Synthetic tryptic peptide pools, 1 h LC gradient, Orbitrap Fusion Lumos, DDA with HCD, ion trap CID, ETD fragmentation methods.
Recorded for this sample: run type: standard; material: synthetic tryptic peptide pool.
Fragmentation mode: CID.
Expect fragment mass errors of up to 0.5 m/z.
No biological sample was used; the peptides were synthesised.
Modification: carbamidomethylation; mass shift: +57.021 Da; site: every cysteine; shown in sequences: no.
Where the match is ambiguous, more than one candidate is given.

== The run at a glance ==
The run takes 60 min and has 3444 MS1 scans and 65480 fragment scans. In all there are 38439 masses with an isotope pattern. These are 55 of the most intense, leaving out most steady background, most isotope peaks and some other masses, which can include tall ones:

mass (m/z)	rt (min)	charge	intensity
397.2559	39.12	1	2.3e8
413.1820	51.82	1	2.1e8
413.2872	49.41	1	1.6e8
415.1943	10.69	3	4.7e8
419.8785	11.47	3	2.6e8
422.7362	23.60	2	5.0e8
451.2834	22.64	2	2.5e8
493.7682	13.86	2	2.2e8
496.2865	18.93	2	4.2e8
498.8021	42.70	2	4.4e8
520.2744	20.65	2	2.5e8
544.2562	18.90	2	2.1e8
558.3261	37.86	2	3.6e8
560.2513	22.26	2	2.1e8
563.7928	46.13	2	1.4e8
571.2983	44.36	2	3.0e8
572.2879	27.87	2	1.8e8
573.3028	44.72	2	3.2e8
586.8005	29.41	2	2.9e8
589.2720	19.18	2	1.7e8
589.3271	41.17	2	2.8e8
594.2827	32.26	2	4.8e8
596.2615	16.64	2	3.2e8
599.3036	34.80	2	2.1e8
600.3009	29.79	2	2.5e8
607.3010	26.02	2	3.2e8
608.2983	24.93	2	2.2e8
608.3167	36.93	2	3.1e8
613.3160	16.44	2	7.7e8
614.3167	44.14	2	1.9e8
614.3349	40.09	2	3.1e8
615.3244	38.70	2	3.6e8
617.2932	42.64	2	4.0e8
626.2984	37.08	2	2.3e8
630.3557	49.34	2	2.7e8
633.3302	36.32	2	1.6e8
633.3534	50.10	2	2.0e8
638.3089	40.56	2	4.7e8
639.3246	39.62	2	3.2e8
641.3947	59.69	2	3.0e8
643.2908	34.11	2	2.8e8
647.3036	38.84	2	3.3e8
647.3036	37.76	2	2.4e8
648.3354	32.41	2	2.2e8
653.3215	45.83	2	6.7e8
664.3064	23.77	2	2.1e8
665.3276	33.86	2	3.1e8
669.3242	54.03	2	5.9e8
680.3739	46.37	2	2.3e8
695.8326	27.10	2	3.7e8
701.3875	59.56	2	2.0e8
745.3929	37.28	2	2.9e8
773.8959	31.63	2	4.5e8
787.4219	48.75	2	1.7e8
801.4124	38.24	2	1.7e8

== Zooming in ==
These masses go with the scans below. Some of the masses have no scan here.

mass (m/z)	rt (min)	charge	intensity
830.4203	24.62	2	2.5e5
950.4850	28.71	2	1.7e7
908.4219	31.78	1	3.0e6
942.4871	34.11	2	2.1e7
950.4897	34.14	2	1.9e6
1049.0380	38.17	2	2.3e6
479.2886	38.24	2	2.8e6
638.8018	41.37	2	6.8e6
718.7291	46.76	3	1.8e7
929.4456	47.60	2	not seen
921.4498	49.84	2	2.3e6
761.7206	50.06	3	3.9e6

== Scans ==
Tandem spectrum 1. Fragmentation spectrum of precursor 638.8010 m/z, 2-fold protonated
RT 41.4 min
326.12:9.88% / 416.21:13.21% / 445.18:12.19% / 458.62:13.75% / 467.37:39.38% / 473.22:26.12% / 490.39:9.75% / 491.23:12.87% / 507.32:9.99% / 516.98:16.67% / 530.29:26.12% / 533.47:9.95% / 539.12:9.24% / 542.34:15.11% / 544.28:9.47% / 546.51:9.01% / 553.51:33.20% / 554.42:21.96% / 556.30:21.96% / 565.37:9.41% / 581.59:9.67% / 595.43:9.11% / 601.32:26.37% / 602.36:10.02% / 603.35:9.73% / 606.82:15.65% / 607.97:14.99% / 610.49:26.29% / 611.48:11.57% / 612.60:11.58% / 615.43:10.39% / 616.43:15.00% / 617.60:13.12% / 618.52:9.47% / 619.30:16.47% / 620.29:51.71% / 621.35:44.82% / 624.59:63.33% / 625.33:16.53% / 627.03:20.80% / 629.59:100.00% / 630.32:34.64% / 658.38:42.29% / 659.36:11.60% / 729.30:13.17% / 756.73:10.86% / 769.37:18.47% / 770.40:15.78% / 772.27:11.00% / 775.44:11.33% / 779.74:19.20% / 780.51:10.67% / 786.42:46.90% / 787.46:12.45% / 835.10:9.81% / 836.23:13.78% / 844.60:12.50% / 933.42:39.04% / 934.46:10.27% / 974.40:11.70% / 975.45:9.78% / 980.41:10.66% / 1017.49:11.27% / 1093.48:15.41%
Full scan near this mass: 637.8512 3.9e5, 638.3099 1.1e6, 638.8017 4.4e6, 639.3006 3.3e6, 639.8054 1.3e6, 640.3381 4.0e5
Putative IDs:
1) EDVFQQNHLF: 0.99
Annotation:
| m/z | ion |
|---|---|
| 326.12 | b3-H2O |
| 416.21 | y3 |
| 467.37 | y7^2 |
| 473.22 | b4-H2O |
| 491.23 | b4 |
| 516.98 | y8^2 |
| 530.29 | y4 |
| 601.32 | b5-H2O |
| 602.36 | b5-H2O iso1 |
| 619.30 | b5 |
| 629.59 | prec-H2O^2 |
| 658.38 | y5 |
| 659.36 | y5 iso1 |
| 729.30 | b6-H2O |
| 769.37 | y6-NH3 |
| 786.42 | y6 |
| 787.46 | y6 iso1 |
| 933.42 | y7 |
| 934.46 | y7 iso1 |
| 980.41 | b8-H2O |
| 1093.48 | b9-H2O |

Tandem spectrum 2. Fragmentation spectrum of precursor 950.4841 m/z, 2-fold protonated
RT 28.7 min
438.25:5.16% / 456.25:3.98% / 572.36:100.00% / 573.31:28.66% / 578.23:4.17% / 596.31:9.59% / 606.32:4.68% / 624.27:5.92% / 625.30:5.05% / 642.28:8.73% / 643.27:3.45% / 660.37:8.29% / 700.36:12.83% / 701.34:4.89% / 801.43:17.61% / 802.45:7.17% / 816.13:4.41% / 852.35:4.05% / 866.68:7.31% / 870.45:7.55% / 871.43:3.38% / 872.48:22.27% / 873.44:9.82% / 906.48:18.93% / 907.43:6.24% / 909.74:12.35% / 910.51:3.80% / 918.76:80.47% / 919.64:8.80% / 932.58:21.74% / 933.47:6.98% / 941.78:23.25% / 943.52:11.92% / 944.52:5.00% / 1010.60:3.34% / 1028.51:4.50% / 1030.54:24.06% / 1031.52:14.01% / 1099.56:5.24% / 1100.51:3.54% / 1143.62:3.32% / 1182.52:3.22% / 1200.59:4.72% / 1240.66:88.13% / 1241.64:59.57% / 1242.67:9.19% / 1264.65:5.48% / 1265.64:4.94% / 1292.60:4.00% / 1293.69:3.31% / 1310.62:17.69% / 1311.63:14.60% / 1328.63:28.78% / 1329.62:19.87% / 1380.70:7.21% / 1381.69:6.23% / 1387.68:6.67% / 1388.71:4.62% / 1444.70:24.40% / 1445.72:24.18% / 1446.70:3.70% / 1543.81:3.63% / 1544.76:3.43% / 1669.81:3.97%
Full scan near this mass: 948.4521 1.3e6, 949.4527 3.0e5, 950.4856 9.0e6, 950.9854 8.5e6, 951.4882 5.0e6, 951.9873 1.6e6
Putative IDs:
1) PATSVGM(ox)PLSAATQPGSVGR: 0.99
Annotation:
| m/z | ion |
|---|---|
| 438.25 | b5-H2O |
| 456.25 | b5 |
| 572.36 | y6 |
| 573.31 | y6 iso1 |
| 642.28 | b7-H2O |
| 660.37 | b7 |
| 700.36 | y7 |
| 701.34 | y7 iso1 |
| 801.43 | y8 |
| 802.45 | y8 iso1 |
| 816.13 | y17^2 |
| 852.35 | b9-H2O |
| 866.68 | y18^2 |
| 870.45 | b9 |
| 871.43 | b9 iso1 |
| 872.48 | y9 |
| 873.44 | y9 iso1 |
| 941.78 | prec-H2O^2 |
| 943.52 | y10 |
| 944.52 | y10 iso1 |
| 1010.60 | b11-H2O |
| 1028.51 | b11 |
| 1030.54 | y11 |
| 1031.52 | y11 iso1 |
| 1099.56 | b12 |
| 1100.51 | b12 iso1 |
| 1143.62 | y12 |
| 1182.52 | b13-H2O |
| 1200.59 | b13 |
| 1240.66 | y13 |
| 1241.64 | y13 iso1 |
| 1310.62 | b14-H2O |
| 1328.63 | b14 |
| 1329.62 | b14 iso1 |
| 1387.68 | y14 |
| 1388.71 | y14 iso1 |
| 1444.70 | y15 |
| 1445.72 | y15 iso1 |
| 1543.81 | y16 |
| 1544.76 | y16 iso1 |

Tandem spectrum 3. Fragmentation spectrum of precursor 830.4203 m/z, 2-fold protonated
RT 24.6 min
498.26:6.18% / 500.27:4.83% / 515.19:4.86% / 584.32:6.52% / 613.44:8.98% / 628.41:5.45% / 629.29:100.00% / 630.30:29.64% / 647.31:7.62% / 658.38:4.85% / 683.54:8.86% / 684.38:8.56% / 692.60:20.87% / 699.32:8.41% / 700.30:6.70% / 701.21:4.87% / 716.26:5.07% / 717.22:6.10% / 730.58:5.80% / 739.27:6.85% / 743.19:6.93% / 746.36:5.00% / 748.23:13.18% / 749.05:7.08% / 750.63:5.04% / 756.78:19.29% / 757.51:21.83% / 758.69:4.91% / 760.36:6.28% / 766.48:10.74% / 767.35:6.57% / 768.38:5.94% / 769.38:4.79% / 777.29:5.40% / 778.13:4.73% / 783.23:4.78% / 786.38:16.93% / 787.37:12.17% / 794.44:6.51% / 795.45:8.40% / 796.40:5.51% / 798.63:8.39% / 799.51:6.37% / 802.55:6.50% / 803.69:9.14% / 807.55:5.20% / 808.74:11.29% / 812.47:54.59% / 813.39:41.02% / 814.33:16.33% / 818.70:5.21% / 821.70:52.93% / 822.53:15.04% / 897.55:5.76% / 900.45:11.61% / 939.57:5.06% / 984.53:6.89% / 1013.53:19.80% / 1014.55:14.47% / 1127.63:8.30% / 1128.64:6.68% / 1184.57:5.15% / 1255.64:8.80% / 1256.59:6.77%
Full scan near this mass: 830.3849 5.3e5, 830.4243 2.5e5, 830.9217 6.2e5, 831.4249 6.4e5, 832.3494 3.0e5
Putative IDs:
1) KVFTHSSLLNQQEE: 0.99
Annotation:
| m/z | ion |
|---|---|
| 515.19 | y4-H2O |
| 613.44 | b5 |
| 629.29 | y5-H2O |
| 630.30 | y5-H2O iso1 |
| 647.31 | y5 |
| 700.30 | b6 |
| 743.19 | y6-NH3 |
| 760.36 | y6 |
| 766.48 | y13^2 |
| 821.70 | prec-H2O^2 |
| 900.45 | b8 |
| 1013.53 | b9 |
| 1014.55 | b9 iso1 |
| 1127.63 | b10 |
| 1128.64 | b10 iso1 |
| 1184.57 | y10 |
| 1255.64 | b11 |
| 1256.59 | b11 iso1 |

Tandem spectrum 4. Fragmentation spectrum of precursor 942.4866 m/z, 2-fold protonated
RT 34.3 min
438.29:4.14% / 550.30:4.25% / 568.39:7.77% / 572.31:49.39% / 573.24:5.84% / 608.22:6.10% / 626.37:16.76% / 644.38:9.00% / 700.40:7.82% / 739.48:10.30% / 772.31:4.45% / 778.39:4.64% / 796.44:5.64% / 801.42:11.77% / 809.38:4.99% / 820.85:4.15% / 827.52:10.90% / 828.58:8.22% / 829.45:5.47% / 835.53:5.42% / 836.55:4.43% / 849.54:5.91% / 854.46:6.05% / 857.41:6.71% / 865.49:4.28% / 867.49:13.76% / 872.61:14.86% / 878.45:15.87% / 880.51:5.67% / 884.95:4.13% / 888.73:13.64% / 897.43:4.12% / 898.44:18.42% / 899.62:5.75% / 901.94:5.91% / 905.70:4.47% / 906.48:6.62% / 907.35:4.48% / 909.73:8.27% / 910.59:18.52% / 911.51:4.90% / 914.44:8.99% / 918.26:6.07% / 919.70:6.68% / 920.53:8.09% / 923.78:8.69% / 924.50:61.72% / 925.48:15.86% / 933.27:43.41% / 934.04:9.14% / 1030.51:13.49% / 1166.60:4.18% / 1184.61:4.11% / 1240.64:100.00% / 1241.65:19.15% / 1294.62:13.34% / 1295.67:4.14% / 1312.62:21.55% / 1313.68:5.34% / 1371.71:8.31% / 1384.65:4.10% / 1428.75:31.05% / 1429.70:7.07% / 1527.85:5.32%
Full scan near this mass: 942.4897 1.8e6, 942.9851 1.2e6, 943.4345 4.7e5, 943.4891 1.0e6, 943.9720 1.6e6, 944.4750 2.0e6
Against scan 2, this peptide measures about 16.00 Da lighter. Recurring here: that scan's y6, y7, y8, y9, y11 and y13. Shifted by that mass: that scan's b7 to 644.38, b13 to 1184.61, b14 to 1312.62, y14 to 1371.71, y15 to 1428.75.
Putative IDs:
1) PATSVGMPLSAATQPGSVGR: 0.90
Annotation:
| m/z | ion |
|---|---|
| 438.29 | b5-H2O |
| 572.31 | y6 |
| 573.24 | y6 iso1 |
| 626.37 | b7-H2O |
| 644.38 | b7 |
| 700.40 | y7 |
| 801.42 | y8 |
| 872.61 | y9 |
| 884.95 | y19-H2O^2 |
| 933.27 | prec-H2O^2 |
| 1030.51 | y11 |
| 1166.60 | b13-H2O |
| 1184.61 | b13 |
| 1240.64 | y13 |
| 1241.65 | y13 iso1 |
| 1294.62 | b14-H2O |
| 1312.62 | b14 |
| 1313.68 | b14 iso1 |
| 1371.71 | y14 |
| 1428.75 | y15 |
| 1429.70 | y15 iso1 |
| 1527.85 | y16 |

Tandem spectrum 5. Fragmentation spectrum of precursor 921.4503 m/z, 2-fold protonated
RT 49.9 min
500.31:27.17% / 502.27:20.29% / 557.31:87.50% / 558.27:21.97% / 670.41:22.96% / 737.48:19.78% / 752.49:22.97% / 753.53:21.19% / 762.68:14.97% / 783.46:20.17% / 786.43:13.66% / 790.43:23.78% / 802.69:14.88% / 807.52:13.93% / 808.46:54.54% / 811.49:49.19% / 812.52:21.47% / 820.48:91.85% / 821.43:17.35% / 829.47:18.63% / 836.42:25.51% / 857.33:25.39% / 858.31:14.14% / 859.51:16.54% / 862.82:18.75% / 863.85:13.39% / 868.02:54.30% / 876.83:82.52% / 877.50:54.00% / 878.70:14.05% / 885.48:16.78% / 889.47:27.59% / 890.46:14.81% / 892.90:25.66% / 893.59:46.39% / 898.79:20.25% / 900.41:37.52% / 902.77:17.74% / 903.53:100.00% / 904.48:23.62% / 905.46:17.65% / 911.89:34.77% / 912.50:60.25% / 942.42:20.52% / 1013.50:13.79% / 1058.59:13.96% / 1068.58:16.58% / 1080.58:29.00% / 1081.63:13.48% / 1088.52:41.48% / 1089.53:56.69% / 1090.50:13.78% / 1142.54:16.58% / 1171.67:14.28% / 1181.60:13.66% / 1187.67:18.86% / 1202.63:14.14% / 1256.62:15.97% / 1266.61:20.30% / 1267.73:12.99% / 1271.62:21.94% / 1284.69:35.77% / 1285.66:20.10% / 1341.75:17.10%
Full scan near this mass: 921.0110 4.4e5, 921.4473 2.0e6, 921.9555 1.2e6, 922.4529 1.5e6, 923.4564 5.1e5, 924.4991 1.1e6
Putative IDs:
1) SLQELEELNMHLSDIA: 0.99
Annotation:
| m/z | ion |
|---|---|
| 500.31 | y5-H2O |
| 786.43 | y7 |
| 811.49 | b7-H2O or b14-H2O^2 |
| 820.48 | b14^2 |
| 829.47 | b7 |
| 876.83 | b15^2 |
| 900.41 | y8 |
| 912.50 | prec-H2O^2 |
| 942.42 | b8 |
| 1013.50 | y9 |
| 1142.54 | y10 |
| 1187.67 | b10 |
| 1271.62 | y11 |

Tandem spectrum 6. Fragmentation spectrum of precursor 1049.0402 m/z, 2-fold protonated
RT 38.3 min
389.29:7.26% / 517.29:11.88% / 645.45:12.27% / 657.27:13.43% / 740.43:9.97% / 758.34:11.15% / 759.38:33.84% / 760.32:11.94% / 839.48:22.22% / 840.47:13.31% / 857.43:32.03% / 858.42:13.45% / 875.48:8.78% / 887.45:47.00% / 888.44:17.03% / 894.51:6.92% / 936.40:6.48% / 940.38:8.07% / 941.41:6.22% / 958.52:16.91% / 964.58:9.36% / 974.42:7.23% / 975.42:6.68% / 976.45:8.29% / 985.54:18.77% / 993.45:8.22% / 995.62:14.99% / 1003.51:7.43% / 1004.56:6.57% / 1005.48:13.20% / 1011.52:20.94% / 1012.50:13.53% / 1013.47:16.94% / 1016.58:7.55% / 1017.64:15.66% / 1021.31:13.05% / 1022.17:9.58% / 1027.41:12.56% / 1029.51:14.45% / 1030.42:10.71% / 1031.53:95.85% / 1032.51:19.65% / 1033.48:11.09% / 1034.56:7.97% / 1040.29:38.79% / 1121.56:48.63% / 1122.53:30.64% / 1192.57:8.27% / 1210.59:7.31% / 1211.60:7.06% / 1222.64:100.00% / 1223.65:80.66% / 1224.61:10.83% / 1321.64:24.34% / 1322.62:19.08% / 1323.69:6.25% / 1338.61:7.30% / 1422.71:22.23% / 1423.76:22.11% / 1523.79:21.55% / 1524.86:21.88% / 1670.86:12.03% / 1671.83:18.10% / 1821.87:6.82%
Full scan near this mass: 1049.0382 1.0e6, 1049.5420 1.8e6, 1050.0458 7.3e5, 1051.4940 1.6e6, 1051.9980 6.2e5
Putative IDs:
1) PETVFTTVTAYQNQQITR: 0.99
Annotation:
| m/z | ion |
|---|---|
| 389.29 | y3 |
| 517.29 | y4 |
| 645.45 | y5 |
| 657.27 | b6-H2O |
| 758.34 | b7-H2O |
| 759.38 | y6 |
| 760.32 | y6 iso1 |
| 857.43 | b8-H2O |
| 858.42 | b8-H2O iso1 |
| 875.48 | b8 |
| 887.45 | y7 |
| 888.44 | y7 iso1 |
| 936.40 | y16^2 |
| 958.52 | b9-H2O |
| 976.45 | b9 |
| 1029.51 | b10-H2O |
| 1030.42 | b10-H2O iso1 |
| 1040.29 | prec-H2O^2 |
| 1121.56 | y9 |
| 1122.53 | y9 iso1 |
| 1192.57 | b11-H2O |
| 1210.59 | b11 |
| 1222.64 | y10 |
| 1223.65 | y10 iso1 |
| 1321.64 | y11 |
| 1322.62 | y11 iso1 |
| 1338.61 | b12 |
| 1422.71 | y12 |
| 1423.76 | y12 iso1 |
| 1523.79 | y13 |
| 1524.86 | y13 iso1 |
| 1670.86 | y14 |
| 1821.87 | b16 |

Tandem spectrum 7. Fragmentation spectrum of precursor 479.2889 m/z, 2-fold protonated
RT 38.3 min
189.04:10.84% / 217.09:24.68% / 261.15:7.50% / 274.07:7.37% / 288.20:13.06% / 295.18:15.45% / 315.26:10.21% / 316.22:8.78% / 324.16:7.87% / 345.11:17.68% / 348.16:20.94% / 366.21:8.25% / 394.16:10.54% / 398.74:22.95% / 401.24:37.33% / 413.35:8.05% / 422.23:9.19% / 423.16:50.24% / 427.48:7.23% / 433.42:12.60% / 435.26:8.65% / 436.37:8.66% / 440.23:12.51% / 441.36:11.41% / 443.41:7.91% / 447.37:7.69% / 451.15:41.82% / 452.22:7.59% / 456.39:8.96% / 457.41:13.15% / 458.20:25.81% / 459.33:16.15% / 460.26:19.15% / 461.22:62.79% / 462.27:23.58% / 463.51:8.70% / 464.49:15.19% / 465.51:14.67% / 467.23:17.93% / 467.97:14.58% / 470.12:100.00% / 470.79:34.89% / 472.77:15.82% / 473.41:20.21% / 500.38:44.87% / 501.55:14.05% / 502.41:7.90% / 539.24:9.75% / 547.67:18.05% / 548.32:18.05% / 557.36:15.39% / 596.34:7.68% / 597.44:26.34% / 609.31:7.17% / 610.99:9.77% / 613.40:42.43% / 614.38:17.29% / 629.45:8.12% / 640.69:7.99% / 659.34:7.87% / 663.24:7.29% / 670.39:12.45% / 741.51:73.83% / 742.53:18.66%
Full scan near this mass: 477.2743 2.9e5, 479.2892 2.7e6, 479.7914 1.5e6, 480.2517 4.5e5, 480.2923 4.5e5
Putative IDs:
1) SEGALVLLR: 0.99
Annotation:
| m/z | ion |
|---|---|
| 189.04 | a2 |
| 217.09 | b2 |
| 274.07 | b3 |
| 288.20 | y2 |
| 345.11 | b4 |
| 401.24 | y3 |
| 440.23 | b5-H2O |
| 458.20 | b5 |
| 470.12 | prec-H2O^2 |
| 500.38 | y4 |
| 501.55 | y4 iso1 |
| 539.24 | b6-H2O |
| 557.36 | b6 |
| 596.34 | y5-NH3 |
| 613.40 | y5 |
| 614.38 | y5 iso1 |
| 670.39 | b7 |
| 741.51 | y7 |
| 742.53 | y7 iso1 |

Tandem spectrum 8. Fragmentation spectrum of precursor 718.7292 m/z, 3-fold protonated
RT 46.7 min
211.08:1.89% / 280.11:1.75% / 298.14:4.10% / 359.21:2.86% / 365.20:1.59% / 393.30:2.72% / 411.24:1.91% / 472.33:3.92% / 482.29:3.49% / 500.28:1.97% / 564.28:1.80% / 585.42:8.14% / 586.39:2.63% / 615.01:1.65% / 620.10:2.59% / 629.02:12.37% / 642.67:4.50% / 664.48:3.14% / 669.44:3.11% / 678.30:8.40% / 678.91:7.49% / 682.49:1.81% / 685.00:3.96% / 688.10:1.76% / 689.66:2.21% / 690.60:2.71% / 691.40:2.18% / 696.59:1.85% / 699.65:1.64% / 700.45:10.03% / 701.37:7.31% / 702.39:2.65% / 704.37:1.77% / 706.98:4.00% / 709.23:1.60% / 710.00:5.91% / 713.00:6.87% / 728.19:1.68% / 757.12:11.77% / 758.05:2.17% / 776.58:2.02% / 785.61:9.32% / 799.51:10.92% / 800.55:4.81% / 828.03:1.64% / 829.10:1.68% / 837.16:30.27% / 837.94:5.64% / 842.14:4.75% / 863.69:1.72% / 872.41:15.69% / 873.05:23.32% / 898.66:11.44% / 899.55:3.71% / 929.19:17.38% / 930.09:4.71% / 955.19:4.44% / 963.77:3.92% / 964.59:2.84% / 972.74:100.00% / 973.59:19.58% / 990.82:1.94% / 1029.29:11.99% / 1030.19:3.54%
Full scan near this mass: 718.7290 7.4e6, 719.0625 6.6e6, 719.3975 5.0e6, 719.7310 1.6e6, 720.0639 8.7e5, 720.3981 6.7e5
Putative IDs:
1) PLSLACSGGRQEVVDLLLAR: 0.99
Annotation:
| m/z | ion |
|---|---|
| 298.14 | b3 |
| 359.21 | y3 |
| 393.30 | b4-H2O |
| 411.24 | b4 |
| 472.33 | y4 |
| 482.29 | b5 |
| 585.42 | y5 |
| 586.39 | y5 iso1 |
| 629.02 | b12^2 |
| 669.44 | b13-H2O^2 |
| 678.30 | b13^2 |
| 685.00 | y12^2 |
| 700.45 | y6 |
| 757.12 | y14^2 |
| 785.61 | b15^2 |
| 799.51 | y7 |
| 800.55 | y7 iso1 |
| 837.16 | y15^2 |
| 842.14 | b16^2 |
| 872.41 | y16^2 |
| 898.66 | y8 or b17^2 |
| 929.19 | y17^2 |
| 955.19 | b18^2 |
| 972.74 | y18^2 |
| 1029.29 | y19^2 |

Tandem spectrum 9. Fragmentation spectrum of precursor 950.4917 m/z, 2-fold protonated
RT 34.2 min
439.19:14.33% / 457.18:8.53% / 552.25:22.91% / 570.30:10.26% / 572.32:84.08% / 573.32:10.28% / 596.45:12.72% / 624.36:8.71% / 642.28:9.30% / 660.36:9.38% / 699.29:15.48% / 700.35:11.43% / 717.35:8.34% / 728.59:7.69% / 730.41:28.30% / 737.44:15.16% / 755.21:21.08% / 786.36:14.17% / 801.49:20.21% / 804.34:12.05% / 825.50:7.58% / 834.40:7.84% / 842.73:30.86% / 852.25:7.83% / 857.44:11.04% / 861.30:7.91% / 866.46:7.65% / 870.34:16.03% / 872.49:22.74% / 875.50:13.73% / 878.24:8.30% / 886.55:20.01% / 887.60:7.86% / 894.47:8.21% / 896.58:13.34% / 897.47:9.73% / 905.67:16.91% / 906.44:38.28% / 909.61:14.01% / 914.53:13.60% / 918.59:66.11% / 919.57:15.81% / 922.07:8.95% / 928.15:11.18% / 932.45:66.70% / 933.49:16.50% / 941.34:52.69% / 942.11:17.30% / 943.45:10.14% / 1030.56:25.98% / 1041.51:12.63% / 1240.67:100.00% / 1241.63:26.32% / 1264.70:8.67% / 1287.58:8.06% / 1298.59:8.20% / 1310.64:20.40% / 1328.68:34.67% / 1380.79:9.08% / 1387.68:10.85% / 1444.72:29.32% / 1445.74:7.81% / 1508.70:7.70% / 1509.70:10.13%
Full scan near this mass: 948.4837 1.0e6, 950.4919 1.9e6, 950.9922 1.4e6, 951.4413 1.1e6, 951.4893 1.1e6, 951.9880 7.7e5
Same precursor as scan 2, but 5 min later. Recurring here: scan 2's y8, y9, y10, y11, y13, y14, y15 and y18^2.
Putative IDs:
1) PATSVGM(ox)PLSAATQPGSVGR: 0.90
Annotation:
| m/z | ion |
|---|---|
| 572.32 | y6 |
| 573.32 | y6 iso1 |
| 642.28 | b7-H2O |
| 660.36 | b7 |
| 700.35 | y7 |
| 801.49 | y8 |
| 866.46 | y18^2 |
| 870.34 | b9 |
| 872.49 | y9 |
| 941.34 | prec-H2O^2 |
| 943.45 | y10 |
| 1030.56 | y11 |
| 1240.67 | y13 |
| 1241.63 | y13 iso1 |
| 1310.64 | b14-H2O |
| 1328.68 | b14 |
| 1387.68 | y14 |
| 1444.72 | y15 |
| 1445.74 | y15 iso1 |

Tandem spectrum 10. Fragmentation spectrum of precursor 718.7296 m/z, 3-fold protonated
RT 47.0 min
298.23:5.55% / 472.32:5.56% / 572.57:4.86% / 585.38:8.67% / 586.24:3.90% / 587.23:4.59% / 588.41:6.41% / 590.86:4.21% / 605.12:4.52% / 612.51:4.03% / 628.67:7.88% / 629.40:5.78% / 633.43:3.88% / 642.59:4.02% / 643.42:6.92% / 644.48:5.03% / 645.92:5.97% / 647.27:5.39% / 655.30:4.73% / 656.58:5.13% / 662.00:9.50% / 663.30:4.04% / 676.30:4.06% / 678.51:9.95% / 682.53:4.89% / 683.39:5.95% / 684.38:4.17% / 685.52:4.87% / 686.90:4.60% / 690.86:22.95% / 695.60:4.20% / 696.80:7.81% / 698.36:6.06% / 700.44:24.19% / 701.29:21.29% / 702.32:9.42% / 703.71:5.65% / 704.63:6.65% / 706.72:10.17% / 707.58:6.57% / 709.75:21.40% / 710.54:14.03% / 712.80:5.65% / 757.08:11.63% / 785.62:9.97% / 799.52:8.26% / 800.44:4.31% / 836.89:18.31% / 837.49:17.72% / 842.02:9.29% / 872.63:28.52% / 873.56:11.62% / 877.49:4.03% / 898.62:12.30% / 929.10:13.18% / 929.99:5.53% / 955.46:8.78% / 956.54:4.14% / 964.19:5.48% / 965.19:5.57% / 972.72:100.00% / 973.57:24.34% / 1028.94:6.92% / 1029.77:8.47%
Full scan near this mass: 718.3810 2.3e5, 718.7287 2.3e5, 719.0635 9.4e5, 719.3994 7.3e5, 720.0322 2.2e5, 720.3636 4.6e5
The same precursor as scan 8 and at about the same time. Recurring here: scan 8's y5, y6, y7, y14^2, y15^2, y16^2, y17^2 and y18^2.
Putative IDs:
1) PLSLACSGGRQEVVDLLLAR: 0.99
Annotation:
| m/z | ion |
|---|---|
| 298.23 | b3 |
| 472.32 | y4 |
| 585.38 | y5 |
| 586.24 | y5 iso1 |
| 656.58 | y11^2 |
| 678.51 | b13^2 |
| 682.53 | y6-H2O |
| 700.44 | y6 |
| 757.08 | y14^2 |
| 785.62 | b15^2 |
| 799.52 | y7 |
| 800.44 | y7 iso1 |
| 836.89 | y15^2 |
| 842.02 | b16^2 |
| 872.63 | y16^2 |
| 898.62 | y8 or b17^2 |
| 929.10 | y17^2 |
| 955.46 | b18^2 |
| 972.72 | y18^2 |

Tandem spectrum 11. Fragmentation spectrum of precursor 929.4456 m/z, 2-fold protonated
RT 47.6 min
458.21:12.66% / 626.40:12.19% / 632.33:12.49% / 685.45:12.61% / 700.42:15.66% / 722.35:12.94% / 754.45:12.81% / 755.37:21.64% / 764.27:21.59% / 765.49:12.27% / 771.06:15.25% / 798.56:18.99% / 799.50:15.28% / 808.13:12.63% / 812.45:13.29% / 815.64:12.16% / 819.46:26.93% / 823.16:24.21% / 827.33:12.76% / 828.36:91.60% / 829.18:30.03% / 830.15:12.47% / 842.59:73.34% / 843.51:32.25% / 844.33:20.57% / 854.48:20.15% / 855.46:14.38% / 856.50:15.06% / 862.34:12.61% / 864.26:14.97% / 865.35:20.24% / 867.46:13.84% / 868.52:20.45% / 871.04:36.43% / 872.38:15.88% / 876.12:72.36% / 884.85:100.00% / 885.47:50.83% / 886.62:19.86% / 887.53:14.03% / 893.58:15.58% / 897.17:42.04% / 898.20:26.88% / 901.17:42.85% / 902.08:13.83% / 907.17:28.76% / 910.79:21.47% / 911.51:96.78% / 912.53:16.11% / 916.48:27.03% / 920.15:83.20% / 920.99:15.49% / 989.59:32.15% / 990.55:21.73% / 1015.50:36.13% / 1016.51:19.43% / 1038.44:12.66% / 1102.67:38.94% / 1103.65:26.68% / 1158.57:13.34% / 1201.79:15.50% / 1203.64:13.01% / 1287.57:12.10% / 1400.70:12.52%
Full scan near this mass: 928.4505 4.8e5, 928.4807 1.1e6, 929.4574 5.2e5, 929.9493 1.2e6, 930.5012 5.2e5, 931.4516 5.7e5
Compared with scan 5, this peptide measures about 15.99 Da heavier. Moved by the same mass, divided by the ion's charge: scan 5's b10 to 1203.64, b14^2 to 828.36, b15^2 to 884.85, y8 to 916.48, y10 to 1158.57.
Putative IDs:
1) SLQELEELNM(ox)HLSDIA: 0.99
Annotation:
| m/z | ion |
|---|---|
| 458.21 | b4 |
| 700.42 | b6 |
| 812.45 | b7-NH3 |
| 828.36 | b14^2 |
| 884.85 | b15^2 |
| 916.48 | y8 |
| 920.15 | prec-H2O^2 |
| 1038.44 | b9-H2O |
| 1158.57 | y10 |
| 1203.64 | b10 |
| 1287.57 | y11 |
| 1400.70 | y12 |

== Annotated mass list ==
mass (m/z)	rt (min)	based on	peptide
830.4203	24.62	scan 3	KVFTHSSLLNQQEE
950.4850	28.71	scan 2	PATSVGM(ox)PLSAATQPGSVGR
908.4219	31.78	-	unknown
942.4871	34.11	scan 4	PATSVGMPLSAATQPGSVGR
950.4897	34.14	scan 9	PATSVGM(ox)PLSAATQPGSVGR
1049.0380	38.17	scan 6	PETVFTTVTAYQNQQITR
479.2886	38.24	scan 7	SEGALVLLR
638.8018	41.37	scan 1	EDVFQQNHLF
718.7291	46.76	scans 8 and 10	PLSLACSGGRQEVVDLLLAR
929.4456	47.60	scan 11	SLQELEELNM(ox)HLSDIA
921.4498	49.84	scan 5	SLQELEELNMHLSDIA
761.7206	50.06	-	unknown